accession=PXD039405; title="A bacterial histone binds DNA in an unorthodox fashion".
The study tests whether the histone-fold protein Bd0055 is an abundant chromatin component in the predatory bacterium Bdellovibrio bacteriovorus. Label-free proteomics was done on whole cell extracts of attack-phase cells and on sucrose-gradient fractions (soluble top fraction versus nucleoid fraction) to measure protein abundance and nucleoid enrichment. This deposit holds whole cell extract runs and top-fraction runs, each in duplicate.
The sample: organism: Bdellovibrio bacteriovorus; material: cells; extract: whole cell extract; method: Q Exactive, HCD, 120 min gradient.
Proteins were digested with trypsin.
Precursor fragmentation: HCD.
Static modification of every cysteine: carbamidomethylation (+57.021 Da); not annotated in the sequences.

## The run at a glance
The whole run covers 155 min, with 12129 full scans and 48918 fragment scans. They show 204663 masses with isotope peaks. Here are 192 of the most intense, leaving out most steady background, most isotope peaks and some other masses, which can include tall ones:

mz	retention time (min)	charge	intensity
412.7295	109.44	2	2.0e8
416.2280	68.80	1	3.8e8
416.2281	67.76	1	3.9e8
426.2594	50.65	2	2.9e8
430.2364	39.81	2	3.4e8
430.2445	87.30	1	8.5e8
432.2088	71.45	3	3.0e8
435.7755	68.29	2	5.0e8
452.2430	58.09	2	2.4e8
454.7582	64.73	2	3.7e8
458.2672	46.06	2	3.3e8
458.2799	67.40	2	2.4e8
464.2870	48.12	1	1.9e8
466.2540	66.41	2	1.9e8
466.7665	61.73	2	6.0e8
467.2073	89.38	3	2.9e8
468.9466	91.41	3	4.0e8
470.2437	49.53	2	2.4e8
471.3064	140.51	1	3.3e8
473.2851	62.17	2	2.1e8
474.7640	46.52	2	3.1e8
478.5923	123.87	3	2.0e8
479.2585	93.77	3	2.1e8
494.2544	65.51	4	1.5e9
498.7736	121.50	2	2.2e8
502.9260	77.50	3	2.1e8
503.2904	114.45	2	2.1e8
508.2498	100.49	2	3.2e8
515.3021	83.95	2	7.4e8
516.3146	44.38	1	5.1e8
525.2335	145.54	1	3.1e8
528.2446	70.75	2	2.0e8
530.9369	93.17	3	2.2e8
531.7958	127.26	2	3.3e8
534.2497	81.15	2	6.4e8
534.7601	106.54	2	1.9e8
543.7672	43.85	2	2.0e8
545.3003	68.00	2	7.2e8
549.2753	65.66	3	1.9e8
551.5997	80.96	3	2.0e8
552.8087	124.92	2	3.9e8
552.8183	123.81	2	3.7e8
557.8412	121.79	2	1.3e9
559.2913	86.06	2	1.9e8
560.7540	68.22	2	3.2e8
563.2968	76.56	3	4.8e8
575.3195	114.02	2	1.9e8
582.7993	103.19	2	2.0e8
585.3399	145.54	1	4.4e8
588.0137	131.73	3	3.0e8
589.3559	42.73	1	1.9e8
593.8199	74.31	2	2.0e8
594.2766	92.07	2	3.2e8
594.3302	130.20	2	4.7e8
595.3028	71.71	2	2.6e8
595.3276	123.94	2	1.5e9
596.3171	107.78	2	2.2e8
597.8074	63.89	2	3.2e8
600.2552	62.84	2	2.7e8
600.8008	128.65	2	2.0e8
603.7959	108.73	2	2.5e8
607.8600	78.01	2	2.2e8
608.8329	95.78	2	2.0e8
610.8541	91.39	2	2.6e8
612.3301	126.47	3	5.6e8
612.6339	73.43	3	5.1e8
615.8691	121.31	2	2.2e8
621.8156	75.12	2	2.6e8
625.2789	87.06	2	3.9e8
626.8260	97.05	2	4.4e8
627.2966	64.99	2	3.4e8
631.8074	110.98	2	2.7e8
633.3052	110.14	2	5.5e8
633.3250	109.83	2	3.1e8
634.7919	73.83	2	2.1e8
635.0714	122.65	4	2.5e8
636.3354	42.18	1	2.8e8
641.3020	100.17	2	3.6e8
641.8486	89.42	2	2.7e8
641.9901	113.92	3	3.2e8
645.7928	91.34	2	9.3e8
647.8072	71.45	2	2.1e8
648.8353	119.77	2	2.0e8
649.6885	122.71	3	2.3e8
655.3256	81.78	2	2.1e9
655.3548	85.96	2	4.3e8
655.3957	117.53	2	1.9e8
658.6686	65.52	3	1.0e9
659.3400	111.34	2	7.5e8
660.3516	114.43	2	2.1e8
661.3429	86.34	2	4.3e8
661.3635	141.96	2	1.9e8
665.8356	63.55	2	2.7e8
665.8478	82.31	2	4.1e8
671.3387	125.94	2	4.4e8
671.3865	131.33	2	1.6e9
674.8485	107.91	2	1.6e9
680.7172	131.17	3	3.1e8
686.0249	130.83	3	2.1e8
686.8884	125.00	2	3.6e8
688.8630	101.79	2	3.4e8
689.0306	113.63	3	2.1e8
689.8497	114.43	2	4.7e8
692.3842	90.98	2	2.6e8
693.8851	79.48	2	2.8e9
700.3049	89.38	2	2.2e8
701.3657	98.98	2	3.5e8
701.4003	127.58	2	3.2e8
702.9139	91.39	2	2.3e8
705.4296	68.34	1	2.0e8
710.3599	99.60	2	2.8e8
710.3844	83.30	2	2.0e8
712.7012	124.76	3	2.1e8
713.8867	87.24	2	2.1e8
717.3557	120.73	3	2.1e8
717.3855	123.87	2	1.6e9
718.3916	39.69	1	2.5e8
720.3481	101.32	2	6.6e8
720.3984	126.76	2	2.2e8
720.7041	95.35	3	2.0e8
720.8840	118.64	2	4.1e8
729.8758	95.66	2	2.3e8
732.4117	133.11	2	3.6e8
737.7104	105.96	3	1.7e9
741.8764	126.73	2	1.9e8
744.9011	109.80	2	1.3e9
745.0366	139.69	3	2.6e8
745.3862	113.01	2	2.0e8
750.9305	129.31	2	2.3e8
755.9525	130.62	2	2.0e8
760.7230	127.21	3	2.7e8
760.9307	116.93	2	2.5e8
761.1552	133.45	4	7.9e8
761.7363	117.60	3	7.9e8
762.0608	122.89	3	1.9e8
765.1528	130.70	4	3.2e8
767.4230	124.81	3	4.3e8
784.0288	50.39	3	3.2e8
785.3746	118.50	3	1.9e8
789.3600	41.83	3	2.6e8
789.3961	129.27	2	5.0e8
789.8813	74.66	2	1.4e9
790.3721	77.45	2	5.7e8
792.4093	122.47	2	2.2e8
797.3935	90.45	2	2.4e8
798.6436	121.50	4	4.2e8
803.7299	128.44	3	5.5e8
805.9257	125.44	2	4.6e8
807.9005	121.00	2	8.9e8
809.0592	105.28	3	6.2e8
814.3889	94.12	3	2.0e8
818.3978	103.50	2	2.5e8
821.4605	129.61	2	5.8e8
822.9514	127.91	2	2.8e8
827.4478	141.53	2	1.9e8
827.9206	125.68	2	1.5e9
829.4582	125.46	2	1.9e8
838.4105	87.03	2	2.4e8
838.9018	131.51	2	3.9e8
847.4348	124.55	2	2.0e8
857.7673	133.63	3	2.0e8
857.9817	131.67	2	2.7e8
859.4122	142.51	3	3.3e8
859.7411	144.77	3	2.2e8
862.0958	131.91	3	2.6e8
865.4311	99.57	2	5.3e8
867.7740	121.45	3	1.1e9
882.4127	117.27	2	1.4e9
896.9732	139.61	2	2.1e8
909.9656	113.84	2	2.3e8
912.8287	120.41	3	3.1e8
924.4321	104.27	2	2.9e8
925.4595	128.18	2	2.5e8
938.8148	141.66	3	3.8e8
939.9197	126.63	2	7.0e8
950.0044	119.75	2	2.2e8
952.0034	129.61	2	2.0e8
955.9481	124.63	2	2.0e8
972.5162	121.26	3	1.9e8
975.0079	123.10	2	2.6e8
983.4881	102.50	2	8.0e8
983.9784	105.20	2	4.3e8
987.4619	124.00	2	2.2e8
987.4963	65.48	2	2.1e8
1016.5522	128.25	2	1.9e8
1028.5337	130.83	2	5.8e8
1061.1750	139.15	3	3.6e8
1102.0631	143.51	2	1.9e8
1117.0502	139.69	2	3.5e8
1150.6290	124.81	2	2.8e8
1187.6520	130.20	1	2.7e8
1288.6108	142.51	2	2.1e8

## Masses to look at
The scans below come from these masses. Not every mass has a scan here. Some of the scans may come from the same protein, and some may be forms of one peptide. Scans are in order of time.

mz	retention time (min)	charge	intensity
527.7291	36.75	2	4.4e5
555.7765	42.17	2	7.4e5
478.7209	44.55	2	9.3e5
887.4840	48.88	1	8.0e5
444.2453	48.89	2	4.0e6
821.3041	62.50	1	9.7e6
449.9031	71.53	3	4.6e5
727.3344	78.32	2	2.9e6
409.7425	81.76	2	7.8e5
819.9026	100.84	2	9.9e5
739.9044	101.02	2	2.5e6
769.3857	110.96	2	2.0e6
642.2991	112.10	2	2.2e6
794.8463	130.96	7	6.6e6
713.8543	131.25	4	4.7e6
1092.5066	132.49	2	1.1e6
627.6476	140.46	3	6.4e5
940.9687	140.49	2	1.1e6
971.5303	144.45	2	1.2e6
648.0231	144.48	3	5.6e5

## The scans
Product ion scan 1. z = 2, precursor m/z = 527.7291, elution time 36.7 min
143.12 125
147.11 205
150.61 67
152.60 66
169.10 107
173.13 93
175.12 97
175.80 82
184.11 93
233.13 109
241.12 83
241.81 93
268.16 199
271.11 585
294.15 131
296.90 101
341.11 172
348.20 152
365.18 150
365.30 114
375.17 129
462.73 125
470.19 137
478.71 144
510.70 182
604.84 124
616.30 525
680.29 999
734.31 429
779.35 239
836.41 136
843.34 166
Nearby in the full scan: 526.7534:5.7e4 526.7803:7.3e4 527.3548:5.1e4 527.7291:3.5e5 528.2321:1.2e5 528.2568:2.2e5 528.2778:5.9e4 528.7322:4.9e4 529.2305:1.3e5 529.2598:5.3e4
Annotated peaks: y1 (147.11), y2 (294.15), y3 (365.18), y6 (680.29), y7 (843.34), b3 (375.17), y6-CH4SO (616.30), y7-CH4SO (779.35), a2 (184.11)
Plausible peptides:
#1 NPYGEEAM(ox)K (near certain, 99%)

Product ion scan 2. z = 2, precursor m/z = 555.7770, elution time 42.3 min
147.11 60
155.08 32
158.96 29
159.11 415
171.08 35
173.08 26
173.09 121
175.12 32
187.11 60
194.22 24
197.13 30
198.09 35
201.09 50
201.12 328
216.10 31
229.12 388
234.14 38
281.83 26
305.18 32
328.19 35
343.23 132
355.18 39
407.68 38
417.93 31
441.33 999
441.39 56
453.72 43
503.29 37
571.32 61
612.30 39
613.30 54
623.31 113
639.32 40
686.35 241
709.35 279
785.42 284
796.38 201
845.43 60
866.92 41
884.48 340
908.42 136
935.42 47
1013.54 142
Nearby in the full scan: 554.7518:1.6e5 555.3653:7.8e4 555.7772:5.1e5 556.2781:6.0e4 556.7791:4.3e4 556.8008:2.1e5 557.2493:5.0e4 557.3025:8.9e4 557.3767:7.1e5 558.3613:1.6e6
Annotated peaks: y1 (147.11), y2 (234.14), y3 (305.18), y6 (612.30), y7 (709.35), y7 2+ (355.18), y8 (796.38), b2 (187.11), y9-H2O 2+ (453.72), a2 (159.11)
Plausible peptides:
#1 SVQSPSGYASK (near certain, 99%)

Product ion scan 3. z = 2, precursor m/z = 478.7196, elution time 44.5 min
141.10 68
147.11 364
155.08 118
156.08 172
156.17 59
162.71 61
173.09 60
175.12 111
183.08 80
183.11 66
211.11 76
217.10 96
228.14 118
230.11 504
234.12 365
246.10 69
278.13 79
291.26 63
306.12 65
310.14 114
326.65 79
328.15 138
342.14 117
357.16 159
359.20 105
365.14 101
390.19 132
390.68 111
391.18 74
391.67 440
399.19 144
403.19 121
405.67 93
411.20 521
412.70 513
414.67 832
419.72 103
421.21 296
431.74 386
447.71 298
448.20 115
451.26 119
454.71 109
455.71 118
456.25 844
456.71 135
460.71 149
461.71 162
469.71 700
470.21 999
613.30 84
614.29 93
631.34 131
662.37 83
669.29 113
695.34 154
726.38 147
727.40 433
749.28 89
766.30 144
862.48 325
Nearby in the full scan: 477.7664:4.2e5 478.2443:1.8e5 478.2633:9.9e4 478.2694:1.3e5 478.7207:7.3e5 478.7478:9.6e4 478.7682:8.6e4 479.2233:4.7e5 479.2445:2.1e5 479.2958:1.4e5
Annotated peaks: none
Plausible peptides: unidentified

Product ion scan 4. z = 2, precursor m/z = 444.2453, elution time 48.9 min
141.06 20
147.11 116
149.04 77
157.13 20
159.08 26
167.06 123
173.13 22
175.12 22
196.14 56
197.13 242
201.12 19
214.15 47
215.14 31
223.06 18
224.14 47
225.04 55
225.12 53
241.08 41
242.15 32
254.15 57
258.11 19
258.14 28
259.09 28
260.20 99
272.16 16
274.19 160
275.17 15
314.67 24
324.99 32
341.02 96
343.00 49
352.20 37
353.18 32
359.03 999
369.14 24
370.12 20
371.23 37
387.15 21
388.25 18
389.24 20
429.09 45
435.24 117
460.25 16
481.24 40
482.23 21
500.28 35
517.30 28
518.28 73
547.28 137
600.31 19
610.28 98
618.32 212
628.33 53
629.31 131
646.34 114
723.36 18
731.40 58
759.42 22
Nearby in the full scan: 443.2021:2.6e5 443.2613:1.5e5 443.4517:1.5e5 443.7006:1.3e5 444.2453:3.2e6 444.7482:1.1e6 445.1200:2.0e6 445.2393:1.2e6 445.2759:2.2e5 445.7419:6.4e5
Annotated peaks: y1 (147.11), y2 (260.20), y3 (389.24), y4 (518.28), y5 (646.34), y6 (759.42), b2 (242.15), y3-H2O (371.23), y5-H2O (628.33), y5-NH3 (629.31), y5-H2O 2+ (314.67), b2-H2O (224.14), b2-NH3 (225.12), b3-H2O (352.20), b3-NH3 (353.18), b4-H2O (481.24), b5-H2O (610.28), b6-H2O (723.36), a2 (214.15), p-H2O 2+ (435.24), int QEE-H2O (369.14), int QEE (387.15)
Plausible peptides:
#1 QLQEELK (near certain, 99%)
Likely also present: ASLASADVR/2 at m/z 445.24, with b2 (159.08), y1 (175.12), b3 (272.16), y2 (274.19), y4 (460.25), y5 (547.28), y6 (618.32), y7 (731.40)

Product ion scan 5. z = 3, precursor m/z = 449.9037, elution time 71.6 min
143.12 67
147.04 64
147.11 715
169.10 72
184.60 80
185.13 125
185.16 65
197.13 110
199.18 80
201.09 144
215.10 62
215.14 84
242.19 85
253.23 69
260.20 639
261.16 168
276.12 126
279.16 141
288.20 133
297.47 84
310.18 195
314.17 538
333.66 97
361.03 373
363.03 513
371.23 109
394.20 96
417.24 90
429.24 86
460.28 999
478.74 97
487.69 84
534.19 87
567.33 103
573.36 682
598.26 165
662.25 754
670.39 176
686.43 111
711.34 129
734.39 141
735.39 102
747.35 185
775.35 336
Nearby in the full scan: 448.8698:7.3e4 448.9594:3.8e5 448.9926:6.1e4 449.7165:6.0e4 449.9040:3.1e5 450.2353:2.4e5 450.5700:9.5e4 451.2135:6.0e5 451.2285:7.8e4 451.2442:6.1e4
Annotated peaks: y1 (147.11), y2 (260.20), y4 (460.28), y5 (573.36), b4 (534.19), b5 (662.25), b6 (775.35), y2-H2O (242.19), y3-H2O (371.23), b3-H2O 2+ (201.09), b5-CH4SO (598.26), b6-CH4SO (711.34), int IA (185.13), int IAE (314.17)
Plausible peptides:
#1 M(ox)DRDQLIAEIK (near certain, 99%)

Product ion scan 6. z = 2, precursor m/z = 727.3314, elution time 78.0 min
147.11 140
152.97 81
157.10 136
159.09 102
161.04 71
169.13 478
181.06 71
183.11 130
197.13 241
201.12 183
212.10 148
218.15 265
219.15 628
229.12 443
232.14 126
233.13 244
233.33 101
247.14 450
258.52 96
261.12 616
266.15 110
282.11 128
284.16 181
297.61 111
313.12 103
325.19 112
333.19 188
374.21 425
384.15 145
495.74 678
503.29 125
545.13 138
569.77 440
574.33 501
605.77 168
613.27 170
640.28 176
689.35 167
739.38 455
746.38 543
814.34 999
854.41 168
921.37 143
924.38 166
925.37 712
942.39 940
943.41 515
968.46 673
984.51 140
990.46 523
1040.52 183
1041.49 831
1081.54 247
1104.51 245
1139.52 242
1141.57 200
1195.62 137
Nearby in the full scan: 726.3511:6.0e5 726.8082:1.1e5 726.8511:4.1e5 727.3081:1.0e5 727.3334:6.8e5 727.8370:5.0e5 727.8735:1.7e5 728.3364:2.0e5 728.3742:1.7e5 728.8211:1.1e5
Annotated peaks: y1 (147.11), y2 (218.15), y5 (640.28), y7 (814.34), y8 (942.39), y9 (1041.49), y10 2+ (569.77), y11 2+ (613.27), b2 (229.12), y8-H2O (924.38), y8-NH3 (925.37), a2 (201.12), int SPV-H2O (266.15), int SPV (284.16), int PVQ (325.19)
Plausible peptides:
#1 LDSPVQSSCFDAK (very likely, 90%)

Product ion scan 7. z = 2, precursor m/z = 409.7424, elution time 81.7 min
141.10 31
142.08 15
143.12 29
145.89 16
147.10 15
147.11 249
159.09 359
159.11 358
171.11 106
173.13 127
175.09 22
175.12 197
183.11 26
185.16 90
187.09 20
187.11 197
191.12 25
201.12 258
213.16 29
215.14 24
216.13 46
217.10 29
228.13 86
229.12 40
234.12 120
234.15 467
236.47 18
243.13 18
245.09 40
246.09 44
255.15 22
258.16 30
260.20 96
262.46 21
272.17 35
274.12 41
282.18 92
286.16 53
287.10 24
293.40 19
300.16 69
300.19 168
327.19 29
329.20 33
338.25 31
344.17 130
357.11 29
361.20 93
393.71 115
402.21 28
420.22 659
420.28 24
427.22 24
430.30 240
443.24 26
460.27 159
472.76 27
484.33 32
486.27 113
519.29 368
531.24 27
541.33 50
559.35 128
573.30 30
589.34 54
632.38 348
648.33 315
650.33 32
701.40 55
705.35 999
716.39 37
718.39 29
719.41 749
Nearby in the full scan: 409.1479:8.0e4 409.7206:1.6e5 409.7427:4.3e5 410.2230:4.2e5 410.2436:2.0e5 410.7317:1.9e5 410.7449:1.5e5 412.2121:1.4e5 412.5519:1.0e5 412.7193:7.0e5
Annotated peaks: y1 (147.11), y2 (234.15), y3 (420.22), y4 (519.29), y5 (632.38), y6 (719.41), b2 (187.11), b3 (300.19), y2-H2O (216.13), y3-H2O (402.21), y6-H2O (701.40), b3-H2O (282.18), a2 (159.11), int SL-CO (173.13), int SL-H2O (183.11), int LV-CO (185.16), int SL (201.12), int LV (213.16), int VW-CO (258.16), int WS (274.12), int VW (286.16), int SLVW (486.27), immonium W (159.09)
Plausible peptides:
#1 VSLVWSK (near certain, 99%)
Likely also present: LGGMVWR/2 at m/z 409.72, with b2 (171.11), y1 (175.12), b3 (228.13), y2 (361.20), y3 (460.27), y5 (648.33), y6 (705.35)

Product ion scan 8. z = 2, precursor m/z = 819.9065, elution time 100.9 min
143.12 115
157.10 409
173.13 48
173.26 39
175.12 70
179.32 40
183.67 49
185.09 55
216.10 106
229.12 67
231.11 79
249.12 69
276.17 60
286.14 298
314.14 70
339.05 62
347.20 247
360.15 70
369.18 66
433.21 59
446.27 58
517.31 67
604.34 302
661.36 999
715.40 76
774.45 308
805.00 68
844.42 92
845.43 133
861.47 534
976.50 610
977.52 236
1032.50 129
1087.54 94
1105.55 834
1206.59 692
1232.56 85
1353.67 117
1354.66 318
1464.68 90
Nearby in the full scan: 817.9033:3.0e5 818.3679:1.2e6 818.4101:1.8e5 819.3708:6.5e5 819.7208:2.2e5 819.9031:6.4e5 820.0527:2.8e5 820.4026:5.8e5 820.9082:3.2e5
Annotated peaks: y1 (175.12), y2 (276.17), y3 (347.20), y4 (446.27), y5 (517.31), y6 (604.34), y7 (661.36), y8 (774.45), y9 (861.47), y10 (976.50), y11 (1105.55), y12 (1206.59), y13 (1353.67), b2 (157.10), b3 (286.14), b4 (433.21), b15 (1464.68), y11-H2O (1087.54), int GSA (216.10), int VE (229.12), int FT-H2O (231.11), int FT (249.12)
Plausible peptides:
#1 GVEFTEDSIGSAVATR (near certain, 99%)

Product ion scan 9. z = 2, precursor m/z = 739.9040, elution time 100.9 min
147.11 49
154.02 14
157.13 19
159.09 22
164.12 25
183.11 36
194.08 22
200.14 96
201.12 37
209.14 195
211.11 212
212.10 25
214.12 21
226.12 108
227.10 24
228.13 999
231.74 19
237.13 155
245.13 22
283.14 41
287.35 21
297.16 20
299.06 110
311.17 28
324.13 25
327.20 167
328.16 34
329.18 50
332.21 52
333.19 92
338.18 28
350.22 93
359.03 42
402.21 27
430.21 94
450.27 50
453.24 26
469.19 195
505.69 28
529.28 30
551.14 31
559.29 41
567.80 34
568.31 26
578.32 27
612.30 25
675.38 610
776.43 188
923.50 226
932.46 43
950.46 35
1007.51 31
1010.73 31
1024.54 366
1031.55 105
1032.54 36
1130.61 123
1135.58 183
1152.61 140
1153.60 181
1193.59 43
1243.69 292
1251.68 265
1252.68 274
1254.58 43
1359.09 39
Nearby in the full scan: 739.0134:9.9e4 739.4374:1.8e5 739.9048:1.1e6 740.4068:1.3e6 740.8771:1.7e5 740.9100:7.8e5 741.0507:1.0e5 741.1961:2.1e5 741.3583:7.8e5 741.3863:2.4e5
Annotated peaks: y1 (147.11), y4 (450.27), y5 (578.32), y6 (675.38), y7 (776.43), y8 (923.50), y9 (1024.54), y10 (1152.61), y11 (1251.68), b2 (228.13), b3 (327.20), y8-H2O 2+ (453.24), y9-NH3 (1007.51), y10-NH3 (1135.58), y10-H2O 2+ (567.80), b2-NH3 (211.11), a2 (200.14), int PQ (226.12), int PQG (283.14), int VQT-H2O (311.17), int VQT (329.18), int PQGF (430.21), int PQGFV (529.28), y10 isotope (1153.60), y11 isotope (1252.68)
Plausible peptides:
#1 VQVQTFTPQGFVK (near certain, 99%)
Likely also present: HVIVVEEIIDTGR/2 at m/z 740.41, with b2 (237.13), y3 (333.19), b3 (350.22), y10 (1130.61), y11 (1243.69)

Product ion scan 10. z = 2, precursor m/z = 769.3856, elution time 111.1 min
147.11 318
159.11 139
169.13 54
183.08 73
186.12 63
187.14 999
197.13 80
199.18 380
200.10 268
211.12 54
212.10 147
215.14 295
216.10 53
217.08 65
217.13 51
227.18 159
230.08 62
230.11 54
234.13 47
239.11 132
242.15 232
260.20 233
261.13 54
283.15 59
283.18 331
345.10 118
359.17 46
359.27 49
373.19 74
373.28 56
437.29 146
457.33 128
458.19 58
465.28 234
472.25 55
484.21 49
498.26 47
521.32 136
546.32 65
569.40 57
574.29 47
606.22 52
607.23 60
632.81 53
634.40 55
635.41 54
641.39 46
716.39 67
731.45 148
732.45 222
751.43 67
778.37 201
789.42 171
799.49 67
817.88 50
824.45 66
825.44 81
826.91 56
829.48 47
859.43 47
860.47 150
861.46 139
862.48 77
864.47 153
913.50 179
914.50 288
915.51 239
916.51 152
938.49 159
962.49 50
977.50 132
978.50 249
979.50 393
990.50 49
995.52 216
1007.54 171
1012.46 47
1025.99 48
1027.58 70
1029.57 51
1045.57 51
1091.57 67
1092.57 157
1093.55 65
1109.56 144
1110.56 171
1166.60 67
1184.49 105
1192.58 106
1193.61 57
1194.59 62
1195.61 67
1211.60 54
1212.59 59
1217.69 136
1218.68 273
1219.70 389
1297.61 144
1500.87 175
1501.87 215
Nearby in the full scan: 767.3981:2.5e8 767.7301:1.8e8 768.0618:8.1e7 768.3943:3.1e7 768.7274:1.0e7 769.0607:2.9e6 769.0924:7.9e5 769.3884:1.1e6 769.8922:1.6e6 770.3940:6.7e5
Annotated peaks: y1 (147.11), y2 (260.20), y5 (546.32), y7 (789.42), y8 (860.47), y9 (1007.54), y9-NH3 (990.50), a2 (159.11)
Plausible peptides:
#1 SVDTQFAGWTGQLK (very likely, 90%)

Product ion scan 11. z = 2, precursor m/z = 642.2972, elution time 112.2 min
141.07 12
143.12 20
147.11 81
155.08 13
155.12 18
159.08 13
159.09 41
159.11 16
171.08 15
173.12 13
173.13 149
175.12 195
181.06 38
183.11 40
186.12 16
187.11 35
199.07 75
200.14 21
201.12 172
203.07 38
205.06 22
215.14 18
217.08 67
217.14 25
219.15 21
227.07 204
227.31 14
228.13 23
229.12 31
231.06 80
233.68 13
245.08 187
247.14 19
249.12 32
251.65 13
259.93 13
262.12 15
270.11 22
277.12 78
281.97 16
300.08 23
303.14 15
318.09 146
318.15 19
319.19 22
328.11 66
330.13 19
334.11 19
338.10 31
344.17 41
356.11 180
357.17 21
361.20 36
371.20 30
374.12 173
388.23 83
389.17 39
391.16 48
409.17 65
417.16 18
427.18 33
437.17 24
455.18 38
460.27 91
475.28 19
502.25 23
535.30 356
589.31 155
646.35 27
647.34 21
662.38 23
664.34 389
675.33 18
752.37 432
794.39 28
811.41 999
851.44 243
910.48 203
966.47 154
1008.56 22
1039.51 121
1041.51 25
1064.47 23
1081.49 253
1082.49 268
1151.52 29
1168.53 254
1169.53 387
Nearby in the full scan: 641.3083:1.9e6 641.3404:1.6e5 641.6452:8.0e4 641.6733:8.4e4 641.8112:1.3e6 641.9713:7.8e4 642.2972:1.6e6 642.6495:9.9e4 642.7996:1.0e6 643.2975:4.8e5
Annotated peaks: y1 (175.12), y3 (388.23), y4 (535.30), y5 (664.34), y6 (811.41), y7 (910.48), y8 (1039.51), b2 (245.08), b3 (374.12), y3-NH3 (371.20), b2-H2O (227.07), b3-H2O (356.11), b4-H2O (455.18), a2 (217.08), int EV-CO (201.12), int VF-CO (219.15), int EV (229.12), int VF (247.14), int FE-CO (249.12), int FN (262.12), int FE (277.12), int EFN (391.16)
Plausible peptides:
#1 EDEVFEFNVR (near certain, 99%)

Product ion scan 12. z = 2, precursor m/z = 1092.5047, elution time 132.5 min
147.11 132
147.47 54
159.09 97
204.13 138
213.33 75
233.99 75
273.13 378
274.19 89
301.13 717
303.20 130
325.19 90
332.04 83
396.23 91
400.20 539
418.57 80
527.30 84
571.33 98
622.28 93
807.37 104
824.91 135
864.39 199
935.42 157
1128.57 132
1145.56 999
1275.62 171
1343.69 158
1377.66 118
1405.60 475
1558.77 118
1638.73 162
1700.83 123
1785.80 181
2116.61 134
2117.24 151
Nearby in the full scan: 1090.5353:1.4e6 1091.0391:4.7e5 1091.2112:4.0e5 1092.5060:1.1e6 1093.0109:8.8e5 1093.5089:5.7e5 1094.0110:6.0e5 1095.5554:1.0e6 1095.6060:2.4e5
Annotated peaks: y1 (147.11), y5 (622.28), y7 (807.37), y8 (864.39), y9 (935.42), y11 (1145.56), b2 (301.13), b3 (400.20), a2 (273.13), int PLAGG (396.23), immonium W (159.09)
Plausible peptides:
#1 NWVFDFTEPLAGGQSCEVK (very likely, 90%)

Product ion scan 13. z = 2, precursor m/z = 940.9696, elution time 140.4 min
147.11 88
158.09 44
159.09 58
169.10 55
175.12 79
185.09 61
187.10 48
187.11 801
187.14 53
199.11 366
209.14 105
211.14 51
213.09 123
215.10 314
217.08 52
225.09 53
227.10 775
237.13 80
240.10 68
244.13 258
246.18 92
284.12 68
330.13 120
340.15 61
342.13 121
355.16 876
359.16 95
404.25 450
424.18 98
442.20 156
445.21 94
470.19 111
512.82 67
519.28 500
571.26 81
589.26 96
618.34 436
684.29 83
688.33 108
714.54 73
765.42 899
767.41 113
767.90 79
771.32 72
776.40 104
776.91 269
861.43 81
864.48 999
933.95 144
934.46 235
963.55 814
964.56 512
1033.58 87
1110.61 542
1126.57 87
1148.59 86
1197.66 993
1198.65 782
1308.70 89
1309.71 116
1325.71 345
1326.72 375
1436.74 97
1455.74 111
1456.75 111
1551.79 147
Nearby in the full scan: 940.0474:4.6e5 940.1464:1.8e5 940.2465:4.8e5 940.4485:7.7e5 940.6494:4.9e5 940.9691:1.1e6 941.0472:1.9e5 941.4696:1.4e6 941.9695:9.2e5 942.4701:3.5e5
Annotated peaks: y1 (147.11), y2 (246.18), y4 (404.25), y5 (519.28), y6 (618.34), y7 (765.42), y8 (864.48), y9 (963.55), y10 (1110.61), y11 (1197.66), y12 (1325.71), y14 (1551.79), y14 2+ (776.40), b2 (215.10), b3 (330.13), b6 (684.29), b7 (771.32), y12-NH3 (1308.70), y13-H2O (1436.74), y14-H2O 2+ (767.41), y14-NH3 2+ (767.90), a2 (187.11), int DP-CO (185.09), int PE-CO (199.11), int DP (213.09), int PE (227.10), int DPE (342.13), int PEQ (355.16), int PEQS (442.20), int DPEQ (470.19), int PEQSF (589.26), int PEQSFV (688.33), y12-NH3 isotope (1309.71), y12 isotope (1326.72)
Plausible peptides:
#1 DVDPEQSFVVFVDSAVK (near certain, 99%)

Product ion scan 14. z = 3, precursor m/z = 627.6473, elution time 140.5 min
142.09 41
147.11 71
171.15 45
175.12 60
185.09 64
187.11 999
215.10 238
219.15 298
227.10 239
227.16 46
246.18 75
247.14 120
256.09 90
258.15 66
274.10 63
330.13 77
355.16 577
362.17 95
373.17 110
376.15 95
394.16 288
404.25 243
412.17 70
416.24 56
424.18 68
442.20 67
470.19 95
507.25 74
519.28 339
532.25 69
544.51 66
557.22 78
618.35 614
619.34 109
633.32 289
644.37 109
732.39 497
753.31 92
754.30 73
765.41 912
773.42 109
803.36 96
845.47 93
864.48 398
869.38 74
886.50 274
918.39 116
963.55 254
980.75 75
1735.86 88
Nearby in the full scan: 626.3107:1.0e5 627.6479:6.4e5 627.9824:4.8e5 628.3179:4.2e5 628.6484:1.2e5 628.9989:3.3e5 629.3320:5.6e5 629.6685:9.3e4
Same neutral mass as scan 13, in a different charge state and at about the same time. The peaks in common include scan 13's y1, y2, y4, y5, y6, y7, y8 and y9.
Annotated peaks: y1 (147.11), y2 (246.18), y4 (404.25), y5 (519.28), y6 (618.35), y7 (765.41), y8 (864.48), y9 (963.55), b2 (215.10), b3 (330.13), b8 (918.39), b7-H2O (753.31), b7-NH3 (754.30), a2 (187.11), int FV-CO (219.15), int PE (227.10), int FV (247.14), int DSA-H2O (256.09), int DSA (274.10), int PEQ (355.16), int FVD (362.17), int VDSA (373.17), int DPEQ (470.19)
Plausible peptides:
#1 DVDPEQSFVVFVDSAVK (near certain, 99%)

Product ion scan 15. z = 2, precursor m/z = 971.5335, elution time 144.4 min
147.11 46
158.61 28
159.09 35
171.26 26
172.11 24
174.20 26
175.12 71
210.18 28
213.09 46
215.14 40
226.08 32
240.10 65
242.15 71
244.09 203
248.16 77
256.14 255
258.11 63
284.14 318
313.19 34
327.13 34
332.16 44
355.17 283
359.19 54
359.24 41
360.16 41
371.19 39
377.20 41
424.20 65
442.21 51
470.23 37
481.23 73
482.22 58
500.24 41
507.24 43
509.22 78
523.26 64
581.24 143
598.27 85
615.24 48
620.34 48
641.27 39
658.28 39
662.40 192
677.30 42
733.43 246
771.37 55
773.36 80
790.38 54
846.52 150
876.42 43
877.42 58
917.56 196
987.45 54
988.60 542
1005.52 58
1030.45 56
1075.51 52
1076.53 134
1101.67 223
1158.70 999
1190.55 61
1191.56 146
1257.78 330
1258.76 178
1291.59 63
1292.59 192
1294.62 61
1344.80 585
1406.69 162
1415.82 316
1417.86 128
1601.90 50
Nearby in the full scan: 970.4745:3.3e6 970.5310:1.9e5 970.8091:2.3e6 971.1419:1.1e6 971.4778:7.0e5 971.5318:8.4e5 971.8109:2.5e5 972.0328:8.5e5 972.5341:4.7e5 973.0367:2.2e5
Annotated peaks: y1 (175.12), y3 (359.24), y6 (662.40), y7 (733.43), y8 (846.52), y9 (917.56), y10 (988.60), y11 (1101.67), y12 (1158.70), y13 (1257.78), y14 (1344.80), y15 (1415.82), y16 (1601.90), b2 (244.09), b5 (598.27), b2-H2O (226.08), b4-H2O (509.22), b5-NH3 (581.24), int GIA (242.15), int PW-CO (256.14), int PW (284.14), int GIAA (313.19), int PWA (355.17), int PWAS (442.21), immonium W (159.09)
Plausible peptides:
#1 ENPWASVGIAALAGFVIAR (near certain, 99%)

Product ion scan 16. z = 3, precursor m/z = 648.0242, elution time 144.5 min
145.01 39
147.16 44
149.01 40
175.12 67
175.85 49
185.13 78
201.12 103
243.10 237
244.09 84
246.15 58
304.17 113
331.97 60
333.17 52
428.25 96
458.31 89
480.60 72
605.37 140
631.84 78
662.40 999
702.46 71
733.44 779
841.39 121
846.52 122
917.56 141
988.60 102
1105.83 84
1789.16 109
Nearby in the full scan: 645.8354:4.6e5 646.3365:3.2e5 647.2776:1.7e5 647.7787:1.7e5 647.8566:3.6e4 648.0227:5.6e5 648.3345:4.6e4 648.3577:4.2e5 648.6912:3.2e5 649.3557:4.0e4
The same neutral mass as scan 15, at another charge and at about the same time. Shared peaks include scan 15's b2, y1, y6, y7, y8, y9 and y10.
Annotated peaks: y1 (175.12), y2 (246.15), y4 (458.31), y5 (605.37), y6 (662.40), y7 (733.44), y8 (846.52), y9 (917.56), y10 (988.60), b2 (244.09), b8 (841.39), int IA (185.13), int GFV (304.17)
Plausible peptides:
#1 ENPWASVGIAALAGFVIAR (near certain, 99%)

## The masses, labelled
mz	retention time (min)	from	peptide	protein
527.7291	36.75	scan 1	NPYGEEAM(ox)K	Putative lipoprotein (Q6MR05)
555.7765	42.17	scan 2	SVQSPSGYASK	Putative lipoprotein (Q6MR05)
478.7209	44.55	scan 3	not assigned	-
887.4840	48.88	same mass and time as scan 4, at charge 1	QLQEELK	DUF883 domain-containing protein (Q6MP78)
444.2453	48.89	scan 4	QLQEELK	DUF883 domain-containing protein (Q6MP78)
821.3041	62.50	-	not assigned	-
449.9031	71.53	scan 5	M(ox)DRDQLIAEIK	DUF883 domain-containing protein (Q6MP78)
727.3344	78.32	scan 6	LDSPVQSSCFDAK	Putative lipoprotein (Q6MR05)
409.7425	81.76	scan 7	VSLVWSK	Putative lipoprotein (Q6MR05)
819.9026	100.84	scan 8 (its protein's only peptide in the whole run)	GVEFTEDSIGSAVATR	Bd1212 (rests on one peptide)
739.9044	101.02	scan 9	VQVQTFTPQGFVK	Putative lipoprotein (Q6MR05)
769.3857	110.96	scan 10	SVDTQFAGWTGQLK	Putative lipoprotein (Q6MR05)
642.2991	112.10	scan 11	EDEVFEFNVR	Putative lipoprotein (Q6MR05)
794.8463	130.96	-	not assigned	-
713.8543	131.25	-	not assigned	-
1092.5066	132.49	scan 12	NWVFDFTEPLAGGQSCEVK	Putative lipoprotein (Q6MR05)
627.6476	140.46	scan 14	DVDPEQSFVVFVDSAVK	Putative lipoprotein (Q6MR05)
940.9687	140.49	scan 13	DVDPEQSFVVFVDSAVK	Putative lipoprotein (Q6MR05)
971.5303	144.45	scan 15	ENPWASVGIAALAGFVIAR	DUF883 domain-containing protein (Q6MP78)
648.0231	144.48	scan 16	ENPWASVGIAALAGFVIAR	DUF883 domain-containing protein (Q6MP78)

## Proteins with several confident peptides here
- Scans 1, 2, 6, 7, 9, 10, 11, 12, 13 and 14: 9 peptides of Putative lipoprotein (Bd0296, Q6MR05). These scans cover residues 19-31, 52-64, 75-93, 118-134, 200-227, 369-382 and 399-407 of its 1822 residues.
- Scans 4, 5, 15 and 16: 3 peptides of DUF883 domain-containing protein (Bd0986, Q6MP78). These scans cover residues 1-11, 13-19 and 50-68 of its 76 residues.